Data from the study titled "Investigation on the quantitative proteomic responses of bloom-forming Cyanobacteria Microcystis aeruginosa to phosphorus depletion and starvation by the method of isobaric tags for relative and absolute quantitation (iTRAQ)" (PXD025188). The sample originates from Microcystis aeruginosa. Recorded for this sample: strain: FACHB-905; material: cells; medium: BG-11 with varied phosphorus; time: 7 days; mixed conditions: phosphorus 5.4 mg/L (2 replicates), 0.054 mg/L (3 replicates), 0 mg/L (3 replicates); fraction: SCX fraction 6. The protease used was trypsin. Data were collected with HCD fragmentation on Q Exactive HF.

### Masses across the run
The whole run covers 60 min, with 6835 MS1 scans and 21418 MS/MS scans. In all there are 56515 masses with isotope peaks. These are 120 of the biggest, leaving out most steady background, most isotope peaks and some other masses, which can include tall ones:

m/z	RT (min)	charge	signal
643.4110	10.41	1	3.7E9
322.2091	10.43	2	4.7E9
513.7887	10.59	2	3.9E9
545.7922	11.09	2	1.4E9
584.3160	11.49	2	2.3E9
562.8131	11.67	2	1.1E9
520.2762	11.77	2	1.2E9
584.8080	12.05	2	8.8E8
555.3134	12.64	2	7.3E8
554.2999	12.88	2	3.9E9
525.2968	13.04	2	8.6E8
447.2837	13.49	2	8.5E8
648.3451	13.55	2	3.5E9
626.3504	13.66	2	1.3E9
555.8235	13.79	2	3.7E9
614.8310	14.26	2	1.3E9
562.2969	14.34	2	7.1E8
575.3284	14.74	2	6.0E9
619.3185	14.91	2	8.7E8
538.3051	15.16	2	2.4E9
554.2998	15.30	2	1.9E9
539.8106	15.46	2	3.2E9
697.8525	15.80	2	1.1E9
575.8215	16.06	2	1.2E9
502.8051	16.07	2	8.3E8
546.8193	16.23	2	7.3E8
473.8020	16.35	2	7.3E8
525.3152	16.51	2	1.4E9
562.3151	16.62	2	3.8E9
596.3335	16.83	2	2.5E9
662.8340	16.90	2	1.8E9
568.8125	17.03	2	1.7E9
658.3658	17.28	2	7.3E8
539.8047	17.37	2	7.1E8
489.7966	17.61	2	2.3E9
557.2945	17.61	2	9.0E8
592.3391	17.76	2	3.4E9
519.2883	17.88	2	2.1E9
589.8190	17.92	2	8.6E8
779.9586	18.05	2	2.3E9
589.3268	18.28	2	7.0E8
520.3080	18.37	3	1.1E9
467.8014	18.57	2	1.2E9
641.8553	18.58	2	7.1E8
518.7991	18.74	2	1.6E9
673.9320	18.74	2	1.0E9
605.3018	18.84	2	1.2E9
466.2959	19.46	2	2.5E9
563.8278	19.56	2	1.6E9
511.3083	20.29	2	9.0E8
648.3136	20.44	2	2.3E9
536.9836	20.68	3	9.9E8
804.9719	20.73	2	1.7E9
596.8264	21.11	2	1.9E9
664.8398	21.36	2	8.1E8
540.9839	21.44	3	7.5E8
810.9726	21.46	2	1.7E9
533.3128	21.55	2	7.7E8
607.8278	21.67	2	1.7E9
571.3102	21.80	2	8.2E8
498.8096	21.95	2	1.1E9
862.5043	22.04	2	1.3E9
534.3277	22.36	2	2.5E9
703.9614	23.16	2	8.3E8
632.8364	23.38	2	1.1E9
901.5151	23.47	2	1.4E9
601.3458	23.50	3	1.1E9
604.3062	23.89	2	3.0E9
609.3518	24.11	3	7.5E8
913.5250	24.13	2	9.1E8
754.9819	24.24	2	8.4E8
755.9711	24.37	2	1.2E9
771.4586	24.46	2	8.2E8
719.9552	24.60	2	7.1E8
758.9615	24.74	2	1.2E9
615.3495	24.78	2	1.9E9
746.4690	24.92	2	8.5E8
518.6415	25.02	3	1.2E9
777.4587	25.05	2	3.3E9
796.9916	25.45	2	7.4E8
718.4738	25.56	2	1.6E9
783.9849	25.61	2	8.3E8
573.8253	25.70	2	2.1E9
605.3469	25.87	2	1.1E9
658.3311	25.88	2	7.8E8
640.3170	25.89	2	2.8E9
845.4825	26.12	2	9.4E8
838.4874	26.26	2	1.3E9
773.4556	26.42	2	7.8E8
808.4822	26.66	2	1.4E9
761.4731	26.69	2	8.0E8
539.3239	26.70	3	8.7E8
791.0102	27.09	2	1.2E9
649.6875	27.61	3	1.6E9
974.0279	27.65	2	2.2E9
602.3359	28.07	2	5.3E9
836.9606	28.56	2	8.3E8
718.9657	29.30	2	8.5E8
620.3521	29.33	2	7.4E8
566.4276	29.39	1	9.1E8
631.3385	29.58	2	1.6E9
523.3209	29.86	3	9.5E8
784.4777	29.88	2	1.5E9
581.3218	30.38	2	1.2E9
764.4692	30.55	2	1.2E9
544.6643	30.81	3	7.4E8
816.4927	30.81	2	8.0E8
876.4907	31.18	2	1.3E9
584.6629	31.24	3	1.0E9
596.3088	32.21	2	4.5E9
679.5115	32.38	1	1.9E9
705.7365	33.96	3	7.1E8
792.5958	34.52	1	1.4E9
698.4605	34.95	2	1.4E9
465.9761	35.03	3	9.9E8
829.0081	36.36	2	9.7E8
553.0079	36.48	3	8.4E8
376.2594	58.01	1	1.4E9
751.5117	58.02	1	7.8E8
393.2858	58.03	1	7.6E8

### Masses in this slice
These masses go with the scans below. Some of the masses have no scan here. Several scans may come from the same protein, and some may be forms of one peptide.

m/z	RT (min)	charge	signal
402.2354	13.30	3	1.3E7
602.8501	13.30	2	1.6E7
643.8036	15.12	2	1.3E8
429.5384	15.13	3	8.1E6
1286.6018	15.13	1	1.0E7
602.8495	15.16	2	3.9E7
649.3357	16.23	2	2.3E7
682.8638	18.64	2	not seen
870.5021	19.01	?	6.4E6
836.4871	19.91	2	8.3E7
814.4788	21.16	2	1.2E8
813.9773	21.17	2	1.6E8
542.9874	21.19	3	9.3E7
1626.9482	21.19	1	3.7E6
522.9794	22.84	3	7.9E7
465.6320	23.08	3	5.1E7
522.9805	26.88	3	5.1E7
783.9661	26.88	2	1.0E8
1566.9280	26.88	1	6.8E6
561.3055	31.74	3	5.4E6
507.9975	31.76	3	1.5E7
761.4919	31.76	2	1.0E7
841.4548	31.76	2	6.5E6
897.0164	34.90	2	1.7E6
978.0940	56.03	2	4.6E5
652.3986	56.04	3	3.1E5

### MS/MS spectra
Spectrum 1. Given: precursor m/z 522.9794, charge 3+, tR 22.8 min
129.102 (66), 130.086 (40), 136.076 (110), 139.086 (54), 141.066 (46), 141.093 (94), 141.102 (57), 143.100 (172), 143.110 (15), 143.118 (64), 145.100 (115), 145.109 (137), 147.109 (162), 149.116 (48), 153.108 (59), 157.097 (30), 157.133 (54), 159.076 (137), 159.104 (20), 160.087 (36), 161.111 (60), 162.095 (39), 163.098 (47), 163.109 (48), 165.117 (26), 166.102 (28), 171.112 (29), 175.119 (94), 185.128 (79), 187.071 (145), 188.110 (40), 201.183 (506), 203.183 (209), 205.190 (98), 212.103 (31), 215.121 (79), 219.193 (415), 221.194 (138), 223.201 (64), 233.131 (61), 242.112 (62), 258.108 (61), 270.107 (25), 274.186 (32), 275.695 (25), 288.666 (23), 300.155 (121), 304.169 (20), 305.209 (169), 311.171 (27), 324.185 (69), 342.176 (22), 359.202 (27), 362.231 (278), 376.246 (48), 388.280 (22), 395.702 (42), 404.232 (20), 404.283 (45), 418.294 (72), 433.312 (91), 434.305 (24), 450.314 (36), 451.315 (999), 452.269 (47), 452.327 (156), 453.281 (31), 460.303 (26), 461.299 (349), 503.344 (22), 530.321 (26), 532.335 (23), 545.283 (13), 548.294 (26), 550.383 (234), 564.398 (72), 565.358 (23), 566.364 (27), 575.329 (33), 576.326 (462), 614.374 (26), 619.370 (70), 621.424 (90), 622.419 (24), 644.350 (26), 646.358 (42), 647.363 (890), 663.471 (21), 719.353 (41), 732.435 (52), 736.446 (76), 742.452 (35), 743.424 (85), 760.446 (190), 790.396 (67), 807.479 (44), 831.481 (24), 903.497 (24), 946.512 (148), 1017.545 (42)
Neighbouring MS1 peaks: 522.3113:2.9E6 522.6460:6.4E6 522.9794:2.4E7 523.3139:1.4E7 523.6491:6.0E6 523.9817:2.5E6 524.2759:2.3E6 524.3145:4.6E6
Marked peaks:
- 143.118: AV-CO internal
- 157.133: AL-CO internal
- 159.076: N(+0.98)A-CO internal
- 171.112: AV internal
- 185.128: AL internal
- 187.071: N(+0.98)A internal
- 258.108: ADA internal
- 275.695: y2(2+)
- 300.155: N(+0.98)AL internal
- 305.209: intact tag
- 362.231: b1
- 451.315: y1
- 452.269: y6-NH3(2+)
- 461.299: b2
- 550.383: y2
- 576.326: b3
- 619.370: a4
- 621.424: y3
- 647.363: b4
- 736.446: y4
- 743.424: b5-NH3
- 760.446: b5
- 807.479: y5
- 831.481: b6
- 946.512: b7
- 1017.545: b8
Peptide call: (+304.21)-GVN(+0.98)ALADAVK(+304.21) - 99%

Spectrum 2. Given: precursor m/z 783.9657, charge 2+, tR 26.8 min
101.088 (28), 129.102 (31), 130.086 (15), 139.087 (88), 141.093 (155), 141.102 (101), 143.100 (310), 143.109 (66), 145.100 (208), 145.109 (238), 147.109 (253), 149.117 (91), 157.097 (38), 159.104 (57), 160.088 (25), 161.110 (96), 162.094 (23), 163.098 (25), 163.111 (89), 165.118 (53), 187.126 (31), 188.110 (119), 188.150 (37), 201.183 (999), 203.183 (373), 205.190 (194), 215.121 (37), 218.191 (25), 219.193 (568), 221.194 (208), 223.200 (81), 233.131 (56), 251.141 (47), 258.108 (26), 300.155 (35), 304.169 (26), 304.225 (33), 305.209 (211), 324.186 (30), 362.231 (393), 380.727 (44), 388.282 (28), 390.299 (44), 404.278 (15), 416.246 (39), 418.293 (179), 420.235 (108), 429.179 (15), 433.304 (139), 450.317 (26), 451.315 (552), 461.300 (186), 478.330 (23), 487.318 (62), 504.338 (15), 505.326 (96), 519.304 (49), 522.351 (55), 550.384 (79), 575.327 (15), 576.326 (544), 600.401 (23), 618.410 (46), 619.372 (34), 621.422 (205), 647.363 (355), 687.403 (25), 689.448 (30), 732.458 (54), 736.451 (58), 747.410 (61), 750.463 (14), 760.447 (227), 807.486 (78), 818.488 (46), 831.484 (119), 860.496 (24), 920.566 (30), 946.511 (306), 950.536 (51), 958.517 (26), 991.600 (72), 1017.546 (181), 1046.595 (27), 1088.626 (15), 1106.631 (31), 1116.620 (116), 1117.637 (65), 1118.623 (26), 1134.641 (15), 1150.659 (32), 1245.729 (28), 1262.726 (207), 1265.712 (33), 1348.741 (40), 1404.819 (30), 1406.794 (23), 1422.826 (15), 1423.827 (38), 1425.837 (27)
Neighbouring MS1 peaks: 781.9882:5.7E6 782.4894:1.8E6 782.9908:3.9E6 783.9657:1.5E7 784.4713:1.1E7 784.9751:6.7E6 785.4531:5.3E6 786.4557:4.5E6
Same neutral mass as scan 1, at another charge, but 4 min later. Shared peaks include scan 1's b6, b7, b8, y1, y2, y3, y4 and y5.
Marked peaks:
- 258.108: ADA internal
- 300.155: N(+0.98)AL internal
- 305.209: intact tag
- 362.231: b1
- 433.304: a2
- 451.315: y1
- 461.300: b2
- 550.384: y2
- 576.326: b3
- 619.372: a4
- 621.422: y3
- 647.363: b4
- 736.451: y4
- 760.447: b5
- 807.486: y5
- 831.484: b6
- 920.566: y6
- 946.511: b7
- 991.600: y7
- 1017.546: b8
- 1088.626: y8-H2O
- 1106.631: y8
- 1116.620: b9
Peptide call: (+304.21)-GVN(+0.98)ALADAVK(+304.21) - 99%

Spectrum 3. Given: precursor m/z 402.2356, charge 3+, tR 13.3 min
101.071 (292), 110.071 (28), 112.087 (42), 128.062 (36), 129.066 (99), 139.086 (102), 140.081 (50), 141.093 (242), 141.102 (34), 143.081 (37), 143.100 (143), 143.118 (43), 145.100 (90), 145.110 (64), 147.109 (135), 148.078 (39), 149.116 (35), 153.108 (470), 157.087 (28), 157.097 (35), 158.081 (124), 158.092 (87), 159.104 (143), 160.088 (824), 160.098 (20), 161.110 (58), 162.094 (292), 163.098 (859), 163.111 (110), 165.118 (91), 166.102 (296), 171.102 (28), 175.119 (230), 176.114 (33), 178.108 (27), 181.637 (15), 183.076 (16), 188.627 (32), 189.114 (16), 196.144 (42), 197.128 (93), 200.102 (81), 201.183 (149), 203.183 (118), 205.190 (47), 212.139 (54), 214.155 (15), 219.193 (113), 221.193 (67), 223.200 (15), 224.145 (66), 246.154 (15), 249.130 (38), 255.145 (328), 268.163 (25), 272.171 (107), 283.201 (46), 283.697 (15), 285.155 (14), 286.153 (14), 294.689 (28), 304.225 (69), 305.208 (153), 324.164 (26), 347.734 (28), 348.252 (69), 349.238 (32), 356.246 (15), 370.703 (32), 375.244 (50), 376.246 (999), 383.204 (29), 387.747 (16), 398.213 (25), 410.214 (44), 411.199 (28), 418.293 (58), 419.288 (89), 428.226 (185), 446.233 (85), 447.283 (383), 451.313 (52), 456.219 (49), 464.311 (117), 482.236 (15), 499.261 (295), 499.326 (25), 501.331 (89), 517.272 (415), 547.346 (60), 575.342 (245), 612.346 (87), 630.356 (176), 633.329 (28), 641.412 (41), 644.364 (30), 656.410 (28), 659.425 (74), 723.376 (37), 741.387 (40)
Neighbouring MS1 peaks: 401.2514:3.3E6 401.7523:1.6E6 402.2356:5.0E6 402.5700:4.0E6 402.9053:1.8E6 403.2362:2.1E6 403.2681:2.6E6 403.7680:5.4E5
Marked peaks:
- 101.071: imm Q
- 112.087: imm R-NH3
- 158.092: y1-NH3
- 171.102: y3-H2O(2+)
- 175.119: y1
- 255.145: y2-NH3
- 272.171: y2
- 348.252: a1
- 370.703: y7-H2O(2+)
- 376.246: b1
- 419.288: a2
- 428.226: y4-H2O
- 446.233: y4
- 447.283: b2
- 499.261: y5-H2O
- 517.272: y5
- 547.346: a3
- 575.342: b3
- 612.346: y6-H2O
- 630.356: y6
- 741.387: y7-NH3
Peptide call: (+304.21)-AAQIASSPR - 99%

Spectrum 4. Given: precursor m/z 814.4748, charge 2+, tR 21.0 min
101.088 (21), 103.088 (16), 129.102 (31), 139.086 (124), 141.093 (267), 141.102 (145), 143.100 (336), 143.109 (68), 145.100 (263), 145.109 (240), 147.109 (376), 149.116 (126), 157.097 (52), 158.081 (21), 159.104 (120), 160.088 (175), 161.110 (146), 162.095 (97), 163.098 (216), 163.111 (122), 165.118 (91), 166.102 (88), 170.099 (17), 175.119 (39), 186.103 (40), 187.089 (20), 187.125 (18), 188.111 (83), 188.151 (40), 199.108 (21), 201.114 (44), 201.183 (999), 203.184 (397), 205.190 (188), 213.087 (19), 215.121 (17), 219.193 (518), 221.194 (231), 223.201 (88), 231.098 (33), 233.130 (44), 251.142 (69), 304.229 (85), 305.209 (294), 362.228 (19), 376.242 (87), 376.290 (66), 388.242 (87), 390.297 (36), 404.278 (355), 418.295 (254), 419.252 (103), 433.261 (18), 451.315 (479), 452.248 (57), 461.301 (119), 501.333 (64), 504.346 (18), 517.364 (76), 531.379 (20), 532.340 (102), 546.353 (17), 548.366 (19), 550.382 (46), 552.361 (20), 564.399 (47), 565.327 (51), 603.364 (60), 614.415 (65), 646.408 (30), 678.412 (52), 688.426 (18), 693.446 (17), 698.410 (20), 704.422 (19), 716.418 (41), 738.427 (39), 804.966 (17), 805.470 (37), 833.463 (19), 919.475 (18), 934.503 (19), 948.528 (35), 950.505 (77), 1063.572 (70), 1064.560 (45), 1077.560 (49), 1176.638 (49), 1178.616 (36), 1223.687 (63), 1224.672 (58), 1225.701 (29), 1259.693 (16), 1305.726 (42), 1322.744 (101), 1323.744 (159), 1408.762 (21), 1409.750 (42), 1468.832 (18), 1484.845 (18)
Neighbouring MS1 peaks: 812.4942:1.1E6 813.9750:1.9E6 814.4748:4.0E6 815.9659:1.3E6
Marked peaks:
- 305.209: intact tag
- 376.290: a1
- 404.278: b1
- 451.315: y1
- 461.301: b2
- 504.346: a3
- 532.340: b3
- 564.399: y2
- 693.446: y3
- 704.422: b5
- 804.966: p-H2O(2+)
- 805.470: p-NH3(2+)
- 833.463: b6
- 934.503: b7
- 1063.572: b8
- 1176.638: b9
- 1223.687: y9
Peptide call: (+304.21)-VGAATETELK(+304.21) via the M+1 peak - 90%

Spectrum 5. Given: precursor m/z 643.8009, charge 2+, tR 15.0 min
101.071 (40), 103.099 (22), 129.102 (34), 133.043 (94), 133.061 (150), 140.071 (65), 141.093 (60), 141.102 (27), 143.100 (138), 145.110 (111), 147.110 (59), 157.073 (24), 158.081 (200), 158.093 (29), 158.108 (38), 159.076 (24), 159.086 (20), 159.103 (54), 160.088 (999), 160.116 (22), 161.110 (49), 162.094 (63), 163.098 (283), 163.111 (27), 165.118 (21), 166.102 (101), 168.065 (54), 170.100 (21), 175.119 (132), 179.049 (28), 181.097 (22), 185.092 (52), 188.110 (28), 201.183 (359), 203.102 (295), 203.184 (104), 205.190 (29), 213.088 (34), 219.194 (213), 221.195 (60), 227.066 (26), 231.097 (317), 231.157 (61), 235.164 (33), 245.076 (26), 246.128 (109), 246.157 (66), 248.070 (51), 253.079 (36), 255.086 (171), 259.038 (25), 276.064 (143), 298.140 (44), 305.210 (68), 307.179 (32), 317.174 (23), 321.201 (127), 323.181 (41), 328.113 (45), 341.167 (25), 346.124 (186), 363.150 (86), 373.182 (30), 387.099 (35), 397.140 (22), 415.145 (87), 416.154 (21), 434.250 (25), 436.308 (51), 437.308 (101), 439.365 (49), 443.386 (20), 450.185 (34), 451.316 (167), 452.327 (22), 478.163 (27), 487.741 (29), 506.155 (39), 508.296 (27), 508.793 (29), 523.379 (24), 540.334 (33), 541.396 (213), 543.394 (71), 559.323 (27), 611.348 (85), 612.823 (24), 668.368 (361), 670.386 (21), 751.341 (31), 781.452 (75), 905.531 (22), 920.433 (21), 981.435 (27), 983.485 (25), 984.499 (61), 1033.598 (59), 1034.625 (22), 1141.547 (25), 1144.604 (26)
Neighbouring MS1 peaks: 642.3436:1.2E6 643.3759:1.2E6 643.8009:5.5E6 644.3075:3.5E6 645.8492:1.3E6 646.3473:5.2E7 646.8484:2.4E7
Marked peaks:
- 133.043: imm C(cam)
- 203.102: a2
- 213.088: b2-H2O
- 231.097: b2
- 305.210: intact tag
- 328.113: b3-H2O
- 346.124: b3
- 451.316: y1
- 478.163: a4
- 506.155: b4
- 611.348: y2
- 668.368: y3
- 781.452: y4
Peptide call: TEDC(+57.02)IGC(+57.02)K(+304.21) - 99%

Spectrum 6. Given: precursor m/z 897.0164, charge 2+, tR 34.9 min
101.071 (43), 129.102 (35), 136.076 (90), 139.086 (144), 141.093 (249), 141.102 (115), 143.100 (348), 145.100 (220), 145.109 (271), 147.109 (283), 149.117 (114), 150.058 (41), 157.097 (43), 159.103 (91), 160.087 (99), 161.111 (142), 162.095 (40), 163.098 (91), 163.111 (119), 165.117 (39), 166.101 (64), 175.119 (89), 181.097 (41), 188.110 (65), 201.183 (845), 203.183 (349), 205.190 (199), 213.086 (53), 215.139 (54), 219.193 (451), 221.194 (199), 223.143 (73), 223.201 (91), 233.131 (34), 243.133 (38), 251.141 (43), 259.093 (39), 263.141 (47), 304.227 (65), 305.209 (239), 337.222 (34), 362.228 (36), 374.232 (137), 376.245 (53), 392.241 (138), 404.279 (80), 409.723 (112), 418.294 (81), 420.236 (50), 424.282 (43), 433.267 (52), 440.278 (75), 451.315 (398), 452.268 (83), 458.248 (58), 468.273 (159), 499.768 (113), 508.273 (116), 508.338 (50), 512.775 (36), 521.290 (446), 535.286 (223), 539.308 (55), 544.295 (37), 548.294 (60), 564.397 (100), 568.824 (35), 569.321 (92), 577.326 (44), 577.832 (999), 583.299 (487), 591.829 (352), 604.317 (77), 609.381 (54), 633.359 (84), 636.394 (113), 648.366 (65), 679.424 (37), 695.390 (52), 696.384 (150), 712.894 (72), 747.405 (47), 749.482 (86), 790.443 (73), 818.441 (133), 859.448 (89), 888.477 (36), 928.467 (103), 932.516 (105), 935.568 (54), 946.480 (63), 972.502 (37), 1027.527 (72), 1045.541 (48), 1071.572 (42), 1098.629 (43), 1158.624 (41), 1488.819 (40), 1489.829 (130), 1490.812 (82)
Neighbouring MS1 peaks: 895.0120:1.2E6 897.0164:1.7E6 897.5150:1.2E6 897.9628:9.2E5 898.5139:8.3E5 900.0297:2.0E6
Marked peaks:
- 136.076: imm Y
- 305.209: intact tag
- 424.282: a1
- 451.315: y1
- 452.268: b1
- 508.338: y2
- 521.290: b2-H2O
- 539.308: b2
- 569.321: y8-H2O(2+)
- 609.381: y3
- 695.390: b4
- 935.568: y6
- 972.502: b6
- 1071.572: b7
- 1098.629: y7
Peptide call: (+304.21)-FSVGYNVLTGK(+304.21) - 85%; anything else - 15%

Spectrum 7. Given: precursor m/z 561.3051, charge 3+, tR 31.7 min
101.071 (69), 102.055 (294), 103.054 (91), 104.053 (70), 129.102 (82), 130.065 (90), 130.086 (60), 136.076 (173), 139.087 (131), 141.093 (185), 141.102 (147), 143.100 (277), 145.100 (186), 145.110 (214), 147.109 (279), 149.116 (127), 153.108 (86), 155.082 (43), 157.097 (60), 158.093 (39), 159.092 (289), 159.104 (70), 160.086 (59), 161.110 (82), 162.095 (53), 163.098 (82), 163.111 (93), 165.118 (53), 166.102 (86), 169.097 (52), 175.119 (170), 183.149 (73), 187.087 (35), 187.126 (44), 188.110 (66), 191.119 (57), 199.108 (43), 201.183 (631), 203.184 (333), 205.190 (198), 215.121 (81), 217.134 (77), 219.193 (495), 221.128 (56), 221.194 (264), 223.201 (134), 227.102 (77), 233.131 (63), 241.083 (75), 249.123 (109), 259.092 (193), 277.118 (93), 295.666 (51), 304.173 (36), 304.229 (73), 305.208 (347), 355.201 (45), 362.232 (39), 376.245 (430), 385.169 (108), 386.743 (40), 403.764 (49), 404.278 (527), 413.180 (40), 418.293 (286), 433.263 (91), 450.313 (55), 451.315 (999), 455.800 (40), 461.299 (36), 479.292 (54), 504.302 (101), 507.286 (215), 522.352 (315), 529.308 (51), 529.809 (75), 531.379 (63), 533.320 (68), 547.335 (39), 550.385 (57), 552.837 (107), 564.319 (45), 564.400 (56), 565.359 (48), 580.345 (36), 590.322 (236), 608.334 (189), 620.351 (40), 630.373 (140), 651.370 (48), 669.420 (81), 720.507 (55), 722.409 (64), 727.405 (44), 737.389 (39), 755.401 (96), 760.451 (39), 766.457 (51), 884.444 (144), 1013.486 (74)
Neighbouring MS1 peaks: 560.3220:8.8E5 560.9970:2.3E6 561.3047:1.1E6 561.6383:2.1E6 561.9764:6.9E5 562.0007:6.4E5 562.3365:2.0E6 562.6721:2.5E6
Marked peaks:
- 102.055: imm E
- 104.053: imm M
- 305.208: intact tag
- 376.245: b1
- 451.315: y1
- 479.292: a2
- 507.286: b2
- 522.352: y2
- 580.345: a3
- 590.322: b3-H2O
- 608.334: b3
- 669.420: y3
- 727.405: a4
- 737.389: b4-H2O
- 755.401: b4
- 884.444: b5
- 1013.486: b6
Peptide call: (+304.21)-AMTFEEFAK(+304.21) - 99%

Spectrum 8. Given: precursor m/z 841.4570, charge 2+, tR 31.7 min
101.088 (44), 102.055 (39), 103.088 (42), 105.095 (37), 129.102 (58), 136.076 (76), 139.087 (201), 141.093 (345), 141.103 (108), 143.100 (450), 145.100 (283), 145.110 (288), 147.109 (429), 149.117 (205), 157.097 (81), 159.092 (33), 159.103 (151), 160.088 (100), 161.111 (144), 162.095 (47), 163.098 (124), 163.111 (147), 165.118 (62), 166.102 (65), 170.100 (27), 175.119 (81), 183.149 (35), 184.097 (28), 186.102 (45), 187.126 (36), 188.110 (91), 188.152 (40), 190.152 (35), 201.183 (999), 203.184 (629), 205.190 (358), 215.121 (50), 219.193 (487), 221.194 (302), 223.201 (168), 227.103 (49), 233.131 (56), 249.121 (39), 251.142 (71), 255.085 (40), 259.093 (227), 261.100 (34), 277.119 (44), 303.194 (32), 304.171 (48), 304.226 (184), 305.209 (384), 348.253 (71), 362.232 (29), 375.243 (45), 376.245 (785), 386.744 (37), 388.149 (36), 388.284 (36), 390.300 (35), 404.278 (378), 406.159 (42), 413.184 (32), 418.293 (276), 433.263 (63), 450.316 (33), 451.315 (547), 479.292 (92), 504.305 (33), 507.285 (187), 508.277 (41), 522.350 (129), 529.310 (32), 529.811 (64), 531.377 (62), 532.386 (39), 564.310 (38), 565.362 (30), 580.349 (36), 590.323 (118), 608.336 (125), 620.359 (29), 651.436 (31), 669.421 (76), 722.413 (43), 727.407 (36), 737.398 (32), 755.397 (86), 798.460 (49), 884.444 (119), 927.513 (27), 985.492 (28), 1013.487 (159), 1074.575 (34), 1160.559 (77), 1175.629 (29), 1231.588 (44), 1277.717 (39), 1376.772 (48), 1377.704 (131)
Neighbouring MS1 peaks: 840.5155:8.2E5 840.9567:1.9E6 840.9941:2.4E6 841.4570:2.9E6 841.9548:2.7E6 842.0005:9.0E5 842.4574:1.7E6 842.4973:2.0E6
The same neutral mass as scan 7, in a different charge state and at about the same time. Recurring here: scan 7's b2, b3, b4, b5, b6, y1, y2 and y3.
Marked peaks:
- 102.055: imm E
- 305.209: intact tag
- 348.253: a1
- 376.245: b1
- 388.149: FEE-H2O internal
- 406.159: FEE internal
- 451.315: y1
- 479.292: a2
- 507.285: b2
- 522.350: y2
- 580.349: a3
- 590.323: b3-H2O
- 608.336: b3
- 669.421: y3
- 727.407: a4
- 737.398: b4-H2O
- 755.397: b4
- 798.460: y4
- 884.444: b5
- 927.513: y5
- 985.492: a6
- 1013.487: b6
- 1074.575: y6
- 1160.559: b7
- 1175.629: y7
- 1231.588: b8
Peptide call: (+304.21)-AMTFEEFAK(+304.21) - 99%

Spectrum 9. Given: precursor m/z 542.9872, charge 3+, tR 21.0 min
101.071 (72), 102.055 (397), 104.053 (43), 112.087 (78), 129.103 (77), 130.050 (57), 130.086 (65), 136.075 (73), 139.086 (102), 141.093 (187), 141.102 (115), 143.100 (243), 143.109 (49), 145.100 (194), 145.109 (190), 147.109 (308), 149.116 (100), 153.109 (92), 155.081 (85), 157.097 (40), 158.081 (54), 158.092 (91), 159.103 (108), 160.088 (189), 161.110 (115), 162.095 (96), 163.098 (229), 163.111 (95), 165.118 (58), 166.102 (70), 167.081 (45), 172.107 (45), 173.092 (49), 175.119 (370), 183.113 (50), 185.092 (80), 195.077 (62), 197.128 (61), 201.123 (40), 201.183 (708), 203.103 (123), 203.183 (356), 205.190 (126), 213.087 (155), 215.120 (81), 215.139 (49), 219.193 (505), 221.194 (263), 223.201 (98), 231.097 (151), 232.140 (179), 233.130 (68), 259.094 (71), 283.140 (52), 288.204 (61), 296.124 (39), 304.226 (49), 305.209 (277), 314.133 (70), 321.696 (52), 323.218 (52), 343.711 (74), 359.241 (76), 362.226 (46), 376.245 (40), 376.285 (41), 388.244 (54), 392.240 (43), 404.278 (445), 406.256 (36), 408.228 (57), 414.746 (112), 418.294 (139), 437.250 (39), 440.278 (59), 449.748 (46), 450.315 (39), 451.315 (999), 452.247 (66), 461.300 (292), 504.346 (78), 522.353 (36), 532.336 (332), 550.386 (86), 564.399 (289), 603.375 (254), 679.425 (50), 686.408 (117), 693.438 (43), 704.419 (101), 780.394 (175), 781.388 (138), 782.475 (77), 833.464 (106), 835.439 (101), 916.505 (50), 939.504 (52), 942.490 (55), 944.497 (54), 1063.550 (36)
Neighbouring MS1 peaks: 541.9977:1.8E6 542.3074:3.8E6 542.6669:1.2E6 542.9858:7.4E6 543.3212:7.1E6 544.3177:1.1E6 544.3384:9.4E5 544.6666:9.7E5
Marked peaks:
- 102.055: imm E
- 305.209: intact tag
- 376.285: a1
- 404.278: b1
- 451.315: y1
- 461.300: b2
- 504.346: a3
- 532.336: b3
- 564.399: y2
- 603.375: b4
- 686.408: b5-H2O
- 693.438: y3
- 704.419: b5
- 833.464: b6
- 916.505: b7-H2O
- 1063.550: b8
Peptide call: (+304.21)-VGAATETELK(+304.21) - 99%

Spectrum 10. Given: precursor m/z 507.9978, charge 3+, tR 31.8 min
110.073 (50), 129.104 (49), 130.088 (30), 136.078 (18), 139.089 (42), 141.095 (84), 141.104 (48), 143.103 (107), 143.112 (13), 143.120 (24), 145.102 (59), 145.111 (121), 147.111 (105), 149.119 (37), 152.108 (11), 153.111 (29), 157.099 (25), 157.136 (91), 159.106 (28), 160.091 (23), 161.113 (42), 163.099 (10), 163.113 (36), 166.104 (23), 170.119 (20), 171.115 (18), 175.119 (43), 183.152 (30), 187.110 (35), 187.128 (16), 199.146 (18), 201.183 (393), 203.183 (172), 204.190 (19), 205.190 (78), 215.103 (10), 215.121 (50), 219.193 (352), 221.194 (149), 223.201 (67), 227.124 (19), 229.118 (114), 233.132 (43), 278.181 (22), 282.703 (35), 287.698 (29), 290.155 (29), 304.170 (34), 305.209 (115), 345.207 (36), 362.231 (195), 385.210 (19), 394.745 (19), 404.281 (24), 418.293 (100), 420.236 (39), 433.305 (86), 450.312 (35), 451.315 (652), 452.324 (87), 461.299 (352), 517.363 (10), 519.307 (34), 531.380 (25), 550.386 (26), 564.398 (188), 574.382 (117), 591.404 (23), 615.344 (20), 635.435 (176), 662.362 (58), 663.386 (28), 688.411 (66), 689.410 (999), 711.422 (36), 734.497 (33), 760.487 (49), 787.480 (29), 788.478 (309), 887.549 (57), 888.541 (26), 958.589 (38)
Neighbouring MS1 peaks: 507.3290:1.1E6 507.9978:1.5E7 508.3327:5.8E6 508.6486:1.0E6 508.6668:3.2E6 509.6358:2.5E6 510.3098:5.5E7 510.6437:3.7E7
Marked peaks:
- 215.103: N(+0.98)V internal
- 229.118: LN(+0.98) internal
- 282.703: y2(2+)
- 305.209: intact tag
- 362.231: b1
- 433.305: a2
- 451.315: y1
- 461.299: b2
- 564.398: y2
- 574.382: b3
- 635.435: y3
- 689.410: b4
- 734.497: y4
- 760.487: a5
- 788.478: b5
- 887.549: b6
- 958.589: b7
Peptide call: (+304.21)-GVLN(+0.98)VVAIK(+304.21) - 99%

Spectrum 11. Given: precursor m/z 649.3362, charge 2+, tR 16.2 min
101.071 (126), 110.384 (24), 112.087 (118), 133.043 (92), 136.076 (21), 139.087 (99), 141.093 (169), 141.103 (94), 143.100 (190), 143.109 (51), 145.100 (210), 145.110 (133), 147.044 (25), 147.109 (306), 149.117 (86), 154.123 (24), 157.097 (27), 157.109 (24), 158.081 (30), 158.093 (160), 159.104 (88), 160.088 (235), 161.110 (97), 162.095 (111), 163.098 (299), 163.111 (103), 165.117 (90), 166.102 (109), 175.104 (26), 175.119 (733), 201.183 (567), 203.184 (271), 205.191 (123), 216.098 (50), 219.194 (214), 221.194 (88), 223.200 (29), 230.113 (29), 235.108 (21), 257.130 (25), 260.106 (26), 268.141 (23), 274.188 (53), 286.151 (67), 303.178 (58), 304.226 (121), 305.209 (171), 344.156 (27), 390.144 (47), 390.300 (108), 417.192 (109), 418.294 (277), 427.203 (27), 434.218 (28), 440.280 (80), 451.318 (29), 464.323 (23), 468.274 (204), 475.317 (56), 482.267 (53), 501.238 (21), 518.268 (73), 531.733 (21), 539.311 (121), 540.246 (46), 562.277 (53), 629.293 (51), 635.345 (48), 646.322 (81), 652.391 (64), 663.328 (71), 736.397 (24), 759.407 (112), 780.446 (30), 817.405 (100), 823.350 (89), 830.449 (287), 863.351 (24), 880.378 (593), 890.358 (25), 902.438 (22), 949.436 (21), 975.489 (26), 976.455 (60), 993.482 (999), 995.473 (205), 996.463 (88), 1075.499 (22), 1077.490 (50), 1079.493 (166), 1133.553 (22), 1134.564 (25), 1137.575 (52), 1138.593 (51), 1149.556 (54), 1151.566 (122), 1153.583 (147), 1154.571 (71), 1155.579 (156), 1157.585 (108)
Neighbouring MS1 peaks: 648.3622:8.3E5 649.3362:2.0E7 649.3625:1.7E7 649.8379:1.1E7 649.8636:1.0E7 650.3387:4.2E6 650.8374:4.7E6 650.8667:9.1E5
Marked peaks:
- 101.071: imm Q
- 112.087: imm R-NH3
- 133.043: imm C(cam)
- 157.109: y1-H2O
- 158.093: y1-NH3
- 175.119: y1
- 274.188: y2
- 390.144: C(+57.02)TQ internal
- 390.300: a1
- 417.192: y3-NH3
- 418.294: b1
- 434.218: y3
- 475.317: b2
- 562.277: y4
- 635.345: b3
- 663.328: y5
- 736.397: b4
- 823.350: y6
- 863.351: y7-NH3
- 880.378: y7
Peptide call: (+304.21)-IGC(+57.02)TQC(+57.02)VR - 99%

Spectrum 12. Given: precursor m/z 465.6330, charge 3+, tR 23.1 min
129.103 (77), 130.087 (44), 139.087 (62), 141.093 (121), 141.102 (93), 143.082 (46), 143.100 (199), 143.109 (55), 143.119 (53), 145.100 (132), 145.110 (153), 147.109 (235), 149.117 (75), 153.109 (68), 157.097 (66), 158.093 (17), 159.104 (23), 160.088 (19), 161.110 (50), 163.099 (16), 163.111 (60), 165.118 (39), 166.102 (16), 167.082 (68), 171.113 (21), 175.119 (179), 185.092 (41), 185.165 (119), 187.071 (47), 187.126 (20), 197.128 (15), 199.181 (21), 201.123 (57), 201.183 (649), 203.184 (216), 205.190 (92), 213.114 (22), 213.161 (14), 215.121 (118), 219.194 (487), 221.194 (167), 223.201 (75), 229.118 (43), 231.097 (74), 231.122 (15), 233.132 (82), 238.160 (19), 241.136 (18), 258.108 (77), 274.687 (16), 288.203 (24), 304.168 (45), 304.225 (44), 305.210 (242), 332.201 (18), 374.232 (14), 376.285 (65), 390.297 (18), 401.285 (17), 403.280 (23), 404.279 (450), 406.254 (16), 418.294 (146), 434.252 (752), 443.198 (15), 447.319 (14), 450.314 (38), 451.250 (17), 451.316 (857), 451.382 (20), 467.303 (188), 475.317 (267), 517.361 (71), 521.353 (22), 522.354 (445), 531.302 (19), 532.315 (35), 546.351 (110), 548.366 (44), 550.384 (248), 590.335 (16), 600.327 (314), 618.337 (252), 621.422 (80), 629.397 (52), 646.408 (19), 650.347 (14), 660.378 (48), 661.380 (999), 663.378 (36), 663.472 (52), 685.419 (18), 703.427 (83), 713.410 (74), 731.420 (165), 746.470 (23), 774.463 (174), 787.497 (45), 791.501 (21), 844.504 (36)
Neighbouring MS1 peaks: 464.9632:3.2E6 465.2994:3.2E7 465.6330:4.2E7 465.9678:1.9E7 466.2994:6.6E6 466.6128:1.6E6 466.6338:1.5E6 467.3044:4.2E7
Marked peaks:
- 258.108: AAD internal
- 305.210: intact tag
- 376.285: a1
- 404.279: b1
- 447.319: a2
- 451.316: y1
- 475.317: b2
- 522.354: y2
- 546.351: b3
- 621.422: y3
- 661.380: b4
- 746.470: a5
- 774.463: b5
Peptide call: (+304.21)-VAADIVAK(+304.21) - 99%

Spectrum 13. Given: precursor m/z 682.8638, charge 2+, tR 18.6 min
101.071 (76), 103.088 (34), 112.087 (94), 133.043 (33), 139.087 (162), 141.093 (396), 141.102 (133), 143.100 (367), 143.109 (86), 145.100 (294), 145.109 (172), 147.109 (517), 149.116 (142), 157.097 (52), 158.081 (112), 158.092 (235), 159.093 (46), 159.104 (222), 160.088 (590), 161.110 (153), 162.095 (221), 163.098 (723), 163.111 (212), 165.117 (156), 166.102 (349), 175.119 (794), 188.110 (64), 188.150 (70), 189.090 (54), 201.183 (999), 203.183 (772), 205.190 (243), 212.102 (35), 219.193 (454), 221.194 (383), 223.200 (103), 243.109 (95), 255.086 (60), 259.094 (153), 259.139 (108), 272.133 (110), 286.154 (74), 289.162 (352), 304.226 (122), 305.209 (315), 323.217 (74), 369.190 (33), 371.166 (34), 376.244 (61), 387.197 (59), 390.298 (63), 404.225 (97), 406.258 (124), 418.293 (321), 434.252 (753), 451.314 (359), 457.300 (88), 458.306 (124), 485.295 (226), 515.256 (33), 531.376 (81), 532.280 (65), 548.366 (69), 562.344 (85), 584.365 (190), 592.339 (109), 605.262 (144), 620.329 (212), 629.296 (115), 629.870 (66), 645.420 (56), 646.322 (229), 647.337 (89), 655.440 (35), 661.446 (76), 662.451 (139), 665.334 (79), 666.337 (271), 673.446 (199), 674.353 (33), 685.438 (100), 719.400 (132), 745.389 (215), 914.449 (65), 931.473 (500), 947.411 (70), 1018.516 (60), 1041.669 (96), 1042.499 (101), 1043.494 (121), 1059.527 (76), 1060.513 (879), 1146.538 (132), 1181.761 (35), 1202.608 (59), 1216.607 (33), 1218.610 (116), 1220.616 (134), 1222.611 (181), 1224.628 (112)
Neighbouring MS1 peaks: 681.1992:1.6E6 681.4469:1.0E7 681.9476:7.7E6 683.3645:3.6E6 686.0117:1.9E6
Marked peaks:
- 101.071: imm Q
- 112.087: imm R-NH3
- 158.092: y1-NH3
- 159.093: imm W
- 175.119: y1
- 259.139: y2-NH3
- 305.209: intact tag
- 371.166: NQGA internal
- 387.197: y4-NH3
- 404.225: y4
- 406.258: a1
- 434.252: b1
- 515.256: y5-NH3
- 532.280: y5
- 592.339: a2
- 620.329: b2
- 629.296: y6-NH3
- 646.322: y6
- 674.353: p-NH3(2+)
- 719.400: b3
- 745.389: y7
- 914.449: y8-NH3
- 931.473: y8
- 1018.516: b6
Peptide call: (+304.21)-EWVNQGATR - 99%

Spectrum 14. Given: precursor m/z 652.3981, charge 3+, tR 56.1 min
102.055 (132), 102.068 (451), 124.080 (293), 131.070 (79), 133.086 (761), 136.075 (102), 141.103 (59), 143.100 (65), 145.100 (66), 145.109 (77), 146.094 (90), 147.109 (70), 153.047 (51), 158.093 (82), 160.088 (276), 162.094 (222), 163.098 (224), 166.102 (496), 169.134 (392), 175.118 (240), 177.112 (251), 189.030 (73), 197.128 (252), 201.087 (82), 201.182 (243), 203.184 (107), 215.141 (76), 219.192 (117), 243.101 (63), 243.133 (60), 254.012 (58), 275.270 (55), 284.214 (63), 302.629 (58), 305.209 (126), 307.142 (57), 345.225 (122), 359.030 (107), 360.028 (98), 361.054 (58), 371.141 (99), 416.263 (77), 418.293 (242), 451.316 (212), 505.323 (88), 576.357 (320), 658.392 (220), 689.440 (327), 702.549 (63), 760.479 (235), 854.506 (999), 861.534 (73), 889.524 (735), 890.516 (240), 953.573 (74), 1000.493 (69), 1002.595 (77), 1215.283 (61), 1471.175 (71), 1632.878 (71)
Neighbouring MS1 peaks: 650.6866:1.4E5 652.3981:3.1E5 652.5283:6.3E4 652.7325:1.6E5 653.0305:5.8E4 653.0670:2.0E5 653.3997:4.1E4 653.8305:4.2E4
Marked peaks:
- 102.055: imm E
- 158.093: y1-NH3
- 175.118: y1
- 305.209: intact tag
- 345.225: y3
- 416.263: y4
- 418.293: b1
- 505.323: b2
- 576.357: b3
- 658.392: y6
- 689.440: b4
- 760.479: b5
- 854.506: y8
- 861.534: a6
- 889.524: b6
- 953.573: y9
- 1002.595: b7
Peptide call: (+304.21)-ISAIAELVPVLEAVAR - 99%

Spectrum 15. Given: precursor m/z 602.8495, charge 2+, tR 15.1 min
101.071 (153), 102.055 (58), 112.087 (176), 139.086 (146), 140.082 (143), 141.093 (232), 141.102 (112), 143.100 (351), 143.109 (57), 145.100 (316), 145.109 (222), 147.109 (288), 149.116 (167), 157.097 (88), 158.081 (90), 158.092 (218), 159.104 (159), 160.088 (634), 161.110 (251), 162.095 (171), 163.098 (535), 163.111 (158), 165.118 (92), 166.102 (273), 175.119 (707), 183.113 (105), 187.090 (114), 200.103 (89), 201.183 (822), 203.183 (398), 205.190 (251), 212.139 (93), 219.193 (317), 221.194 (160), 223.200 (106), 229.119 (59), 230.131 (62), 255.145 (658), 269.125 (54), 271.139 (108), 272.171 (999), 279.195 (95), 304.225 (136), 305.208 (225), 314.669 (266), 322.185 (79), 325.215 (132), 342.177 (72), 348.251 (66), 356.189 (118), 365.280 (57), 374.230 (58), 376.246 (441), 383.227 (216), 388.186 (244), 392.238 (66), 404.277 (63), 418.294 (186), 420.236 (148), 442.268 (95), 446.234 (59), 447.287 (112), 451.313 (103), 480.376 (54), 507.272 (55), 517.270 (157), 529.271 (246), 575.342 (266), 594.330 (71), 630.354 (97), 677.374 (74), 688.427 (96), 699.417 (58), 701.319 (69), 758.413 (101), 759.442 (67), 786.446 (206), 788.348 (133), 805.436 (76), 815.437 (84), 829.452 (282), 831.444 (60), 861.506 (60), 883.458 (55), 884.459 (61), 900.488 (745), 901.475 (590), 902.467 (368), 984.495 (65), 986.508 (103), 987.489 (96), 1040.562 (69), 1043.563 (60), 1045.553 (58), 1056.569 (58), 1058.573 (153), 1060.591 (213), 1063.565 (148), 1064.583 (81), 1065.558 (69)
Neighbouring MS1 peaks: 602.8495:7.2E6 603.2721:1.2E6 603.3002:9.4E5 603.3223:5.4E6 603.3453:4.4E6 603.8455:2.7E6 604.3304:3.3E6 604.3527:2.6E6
The same neutral mass as scan 3, in a different charge state, but 2 min later. The peaks in common include scan 3's b1, b2, b3, y1, y2, y4, y5 and y6.
Marked peaks:
- 101.071: imm Q
- 112.087: imm R-NH3
- 158.092: y1-NH3
- 175.119: y1
- 255.145: y2-NH3
- 272.171: y2
- 342.177: y3-NH3
- 348.251: a1
- 376.246: b1
- 446.234: y4
- 447.287: b2
- 517.270: y5
- 575.342: b3
- 594.330: p-NH3(2+)
- 630.354: y6
- 688.427: b4
- 758.413: y7
- 829.452: y8
Peptide call: (+304.21)-AAQIASSPR - 99%

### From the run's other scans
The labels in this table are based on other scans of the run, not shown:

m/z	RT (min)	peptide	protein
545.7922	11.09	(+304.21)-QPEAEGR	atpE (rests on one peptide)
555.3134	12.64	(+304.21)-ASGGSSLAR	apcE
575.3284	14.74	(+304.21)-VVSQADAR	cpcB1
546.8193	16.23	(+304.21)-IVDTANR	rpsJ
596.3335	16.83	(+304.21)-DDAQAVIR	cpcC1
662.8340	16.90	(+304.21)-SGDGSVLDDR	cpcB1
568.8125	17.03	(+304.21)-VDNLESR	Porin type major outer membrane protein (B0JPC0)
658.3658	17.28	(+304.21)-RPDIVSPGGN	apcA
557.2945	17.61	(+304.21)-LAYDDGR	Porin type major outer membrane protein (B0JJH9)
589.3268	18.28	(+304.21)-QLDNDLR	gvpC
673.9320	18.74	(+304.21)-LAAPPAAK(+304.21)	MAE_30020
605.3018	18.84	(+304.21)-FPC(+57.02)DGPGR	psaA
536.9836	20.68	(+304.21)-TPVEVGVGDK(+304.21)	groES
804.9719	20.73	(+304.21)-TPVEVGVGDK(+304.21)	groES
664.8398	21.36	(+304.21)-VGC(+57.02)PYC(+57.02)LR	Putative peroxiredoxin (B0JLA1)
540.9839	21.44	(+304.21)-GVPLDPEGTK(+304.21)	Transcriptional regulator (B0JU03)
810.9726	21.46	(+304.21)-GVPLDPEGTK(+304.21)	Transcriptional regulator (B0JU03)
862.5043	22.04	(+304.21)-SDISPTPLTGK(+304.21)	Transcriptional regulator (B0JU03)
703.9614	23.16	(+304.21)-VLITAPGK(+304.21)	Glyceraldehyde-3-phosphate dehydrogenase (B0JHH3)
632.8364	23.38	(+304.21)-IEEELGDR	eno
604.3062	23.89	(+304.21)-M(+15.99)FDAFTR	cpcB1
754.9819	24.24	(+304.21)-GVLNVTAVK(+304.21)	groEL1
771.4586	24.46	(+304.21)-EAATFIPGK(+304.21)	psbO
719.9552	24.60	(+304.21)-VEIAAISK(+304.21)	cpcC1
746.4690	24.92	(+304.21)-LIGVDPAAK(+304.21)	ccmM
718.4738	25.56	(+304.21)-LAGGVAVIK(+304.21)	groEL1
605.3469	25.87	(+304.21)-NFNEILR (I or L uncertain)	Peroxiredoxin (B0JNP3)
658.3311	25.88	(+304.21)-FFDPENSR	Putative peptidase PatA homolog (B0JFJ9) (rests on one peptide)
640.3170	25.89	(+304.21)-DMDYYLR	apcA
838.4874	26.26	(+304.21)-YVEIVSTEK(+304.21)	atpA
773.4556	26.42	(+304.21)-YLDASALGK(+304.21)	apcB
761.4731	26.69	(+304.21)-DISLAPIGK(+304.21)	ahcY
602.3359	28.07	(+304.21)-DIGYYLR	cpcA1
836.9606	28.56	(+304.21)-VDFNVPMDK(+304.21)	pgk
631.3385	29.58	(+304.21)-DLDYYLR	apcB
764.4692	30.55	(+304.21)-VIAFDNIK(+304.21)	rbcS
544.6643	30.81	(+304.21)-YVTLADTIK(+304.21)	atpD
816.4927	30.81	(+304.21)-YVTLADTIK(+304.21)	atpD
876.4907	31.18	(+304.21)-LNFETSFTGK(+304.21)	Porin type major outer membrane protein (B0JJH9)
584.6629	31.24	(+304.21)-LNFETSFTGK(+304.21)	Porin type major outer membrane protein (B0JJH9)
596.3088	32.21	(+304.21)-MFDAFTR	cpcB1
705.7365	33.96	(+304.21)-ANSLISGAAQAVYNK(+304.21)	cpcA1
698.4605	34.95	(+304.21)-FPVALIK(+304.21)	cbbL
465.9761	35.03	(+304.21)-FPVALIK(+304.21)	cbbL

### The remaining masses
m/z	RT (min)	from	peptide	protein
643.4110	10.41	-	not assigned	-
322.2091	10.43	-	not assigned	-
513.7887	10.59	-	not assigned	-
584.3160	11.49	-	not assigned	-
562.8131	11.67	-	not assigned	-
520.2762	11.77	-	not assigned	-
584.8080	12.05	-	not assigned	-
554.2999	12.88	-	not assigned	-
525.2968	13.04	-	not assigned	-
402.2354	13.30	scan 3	(+304.21)-AAQIASSPR	psaC
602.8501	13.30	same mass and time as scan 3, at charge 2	(+304.21)-AAQIASSPR	psaC
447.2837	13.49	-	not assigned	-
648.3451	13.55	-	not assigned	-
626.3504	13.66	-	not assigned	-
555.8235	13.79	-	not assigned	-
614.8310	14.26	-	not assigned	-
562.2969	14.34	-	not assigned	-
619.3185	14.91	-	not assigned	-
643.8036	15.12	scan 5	TEDC(+57.02)IGC(+57.02)K(+304.21)	psaC
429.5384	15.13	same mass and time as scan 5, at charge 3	TEDC(+57.02)IGC(+57.02)K(+304.21)	psaC
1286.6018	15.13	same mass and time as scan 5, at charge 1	TEDC(+57.02)IGC(+57.02)K(+304.21)	psaC
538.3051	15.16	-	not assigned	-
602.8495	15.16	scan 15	(+304.21)-AAQIASSPR	psaC
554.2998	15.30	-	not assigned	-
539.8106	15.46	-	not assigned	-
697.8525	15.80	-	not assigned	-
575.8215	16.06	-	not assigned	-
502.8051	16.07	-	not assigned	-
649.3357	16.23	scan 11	(+304.21)-IGC(+57.02)TQC(+57.02)VR	psaC
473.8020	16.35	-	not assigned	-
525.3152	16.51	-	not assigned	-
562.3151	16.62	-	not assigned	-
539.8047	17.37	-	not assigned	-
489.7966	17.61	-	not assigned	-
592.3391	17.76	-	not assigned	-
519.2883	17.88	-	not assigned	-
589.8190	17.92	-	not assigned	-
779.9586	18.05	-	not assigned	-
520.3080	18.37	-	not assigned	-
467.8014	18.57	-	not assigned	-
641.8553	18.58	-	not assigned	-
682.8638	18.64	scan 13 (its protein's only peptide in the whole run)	(+304.21)-EWVNQGATR	hisA (rests on one peptide)
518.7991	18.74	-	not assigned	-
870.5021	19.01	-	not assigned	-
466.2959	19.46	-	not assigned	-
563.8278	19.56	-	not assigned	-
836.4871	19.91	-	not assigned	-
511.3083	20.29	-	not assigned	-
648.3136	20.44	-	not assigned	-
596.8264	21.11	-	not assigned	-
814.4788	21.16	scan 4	(+304.21)-VGAATETELK(+304.21) via the M+1 peak	groEL2
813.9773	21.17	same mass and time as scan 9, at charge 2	(+304.21)-VGAATETELK(+304.21)	groEL2
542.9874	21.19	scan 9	(+304.21)-VGAATETELK(+304.21)	groEL2
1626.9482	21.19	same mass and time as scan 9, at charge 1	(+304.21)-VGAATETELK(+304.21)	groEL2
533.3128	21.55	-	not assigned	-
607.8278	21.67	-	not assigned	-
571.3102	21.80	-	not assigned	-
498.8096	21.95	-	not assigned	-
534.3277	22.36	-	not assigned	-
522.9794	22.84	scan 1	(+304.21)-GVN(+0.98)ALADAVK(+304.21)	groEL2
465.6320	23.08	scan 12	(+304.21)-VAADIVAK(+304.21)	groEL2
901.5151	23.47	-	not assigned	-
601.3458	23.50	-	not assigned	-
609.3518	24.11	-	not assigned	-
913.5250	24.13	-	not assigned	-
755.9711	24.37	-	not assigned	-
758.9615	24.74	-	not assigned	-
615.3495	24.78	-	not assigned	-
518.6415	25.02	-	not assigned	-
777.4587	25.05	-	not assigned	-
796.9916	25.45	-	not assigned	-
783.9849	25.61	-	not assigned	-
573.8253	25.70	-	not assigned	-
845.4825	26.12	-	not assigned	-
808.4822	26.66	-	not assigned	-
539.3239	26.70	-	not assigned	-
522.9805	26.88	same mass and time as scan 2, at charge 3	(+304.21)-GVN(+0.98)ALADAVK(+304.21)	groEL2
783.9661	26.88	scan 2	(+304.21)-GVN(+0.98)ALADAVK(+304.21)	groEL2
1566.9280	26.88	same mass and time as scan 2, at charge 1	(+304.21)-GVN(+0.98)ALADAVK(+304.21)	groEL2
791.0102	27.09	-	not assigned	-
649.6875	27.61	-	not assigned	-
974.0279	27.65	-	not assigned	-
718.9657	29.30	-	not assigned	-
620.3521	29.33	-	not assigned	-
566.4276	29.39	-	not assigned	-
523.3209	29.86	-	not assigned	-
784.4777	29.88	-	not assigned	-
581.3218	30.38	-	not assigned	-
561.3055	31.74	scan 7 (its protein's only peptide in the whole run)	(+304.21)-AMTFEEFAK(+304.21)	DUF86 domain-containing protein (B0JQG8) (rests on one peptide)
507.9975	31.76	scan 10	(+304.21)-GVLN(+0.98)VVAIK(+304.21)	groEL2
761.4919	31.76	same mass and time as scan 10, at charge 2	(+304.21)-GVLN(+0.98)VVAIK(+304.21)	groEL2
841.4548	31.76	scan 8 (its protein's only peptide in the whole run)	(+304.21)-AMTFEEFAK(+304.21)	DUF86 domain-containing protein (B0JQG8) (rests on one peptide)
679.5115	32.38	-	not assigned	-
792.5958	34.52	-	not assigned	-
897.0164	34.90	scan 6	(+304.21)-FSVGYNVLTGK(+304.21)	groEL2
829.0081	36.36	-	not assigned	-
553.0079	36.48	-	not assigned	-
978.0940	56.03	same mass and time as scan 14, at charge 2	(+304.21)-ISAIAELVPVLEAVAR	groEL2
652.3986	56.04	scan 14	(+304.21)-ISAIAELVPVLEAVAR	groEL2
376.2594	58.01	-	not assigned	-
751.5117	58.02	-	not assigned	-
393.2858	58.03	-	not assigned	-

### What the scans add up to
- Scans 1, 2, 4, 6, 9, 10, 12 and 14: 6 peptides of Chaperonin GroEL (groEL2, B0JMZ9). These scans cover residues 18-27, 225-240, 267-275, 381-390, 440-447 and 476-486 of its 557 residues.
- Scans 3, 5, 11 and 15: 3 peptides of Photosystem I iron-sulfur center (psaC, B0JJ37). These scans cover residues 12-19 and 36-52 of its 81 residues.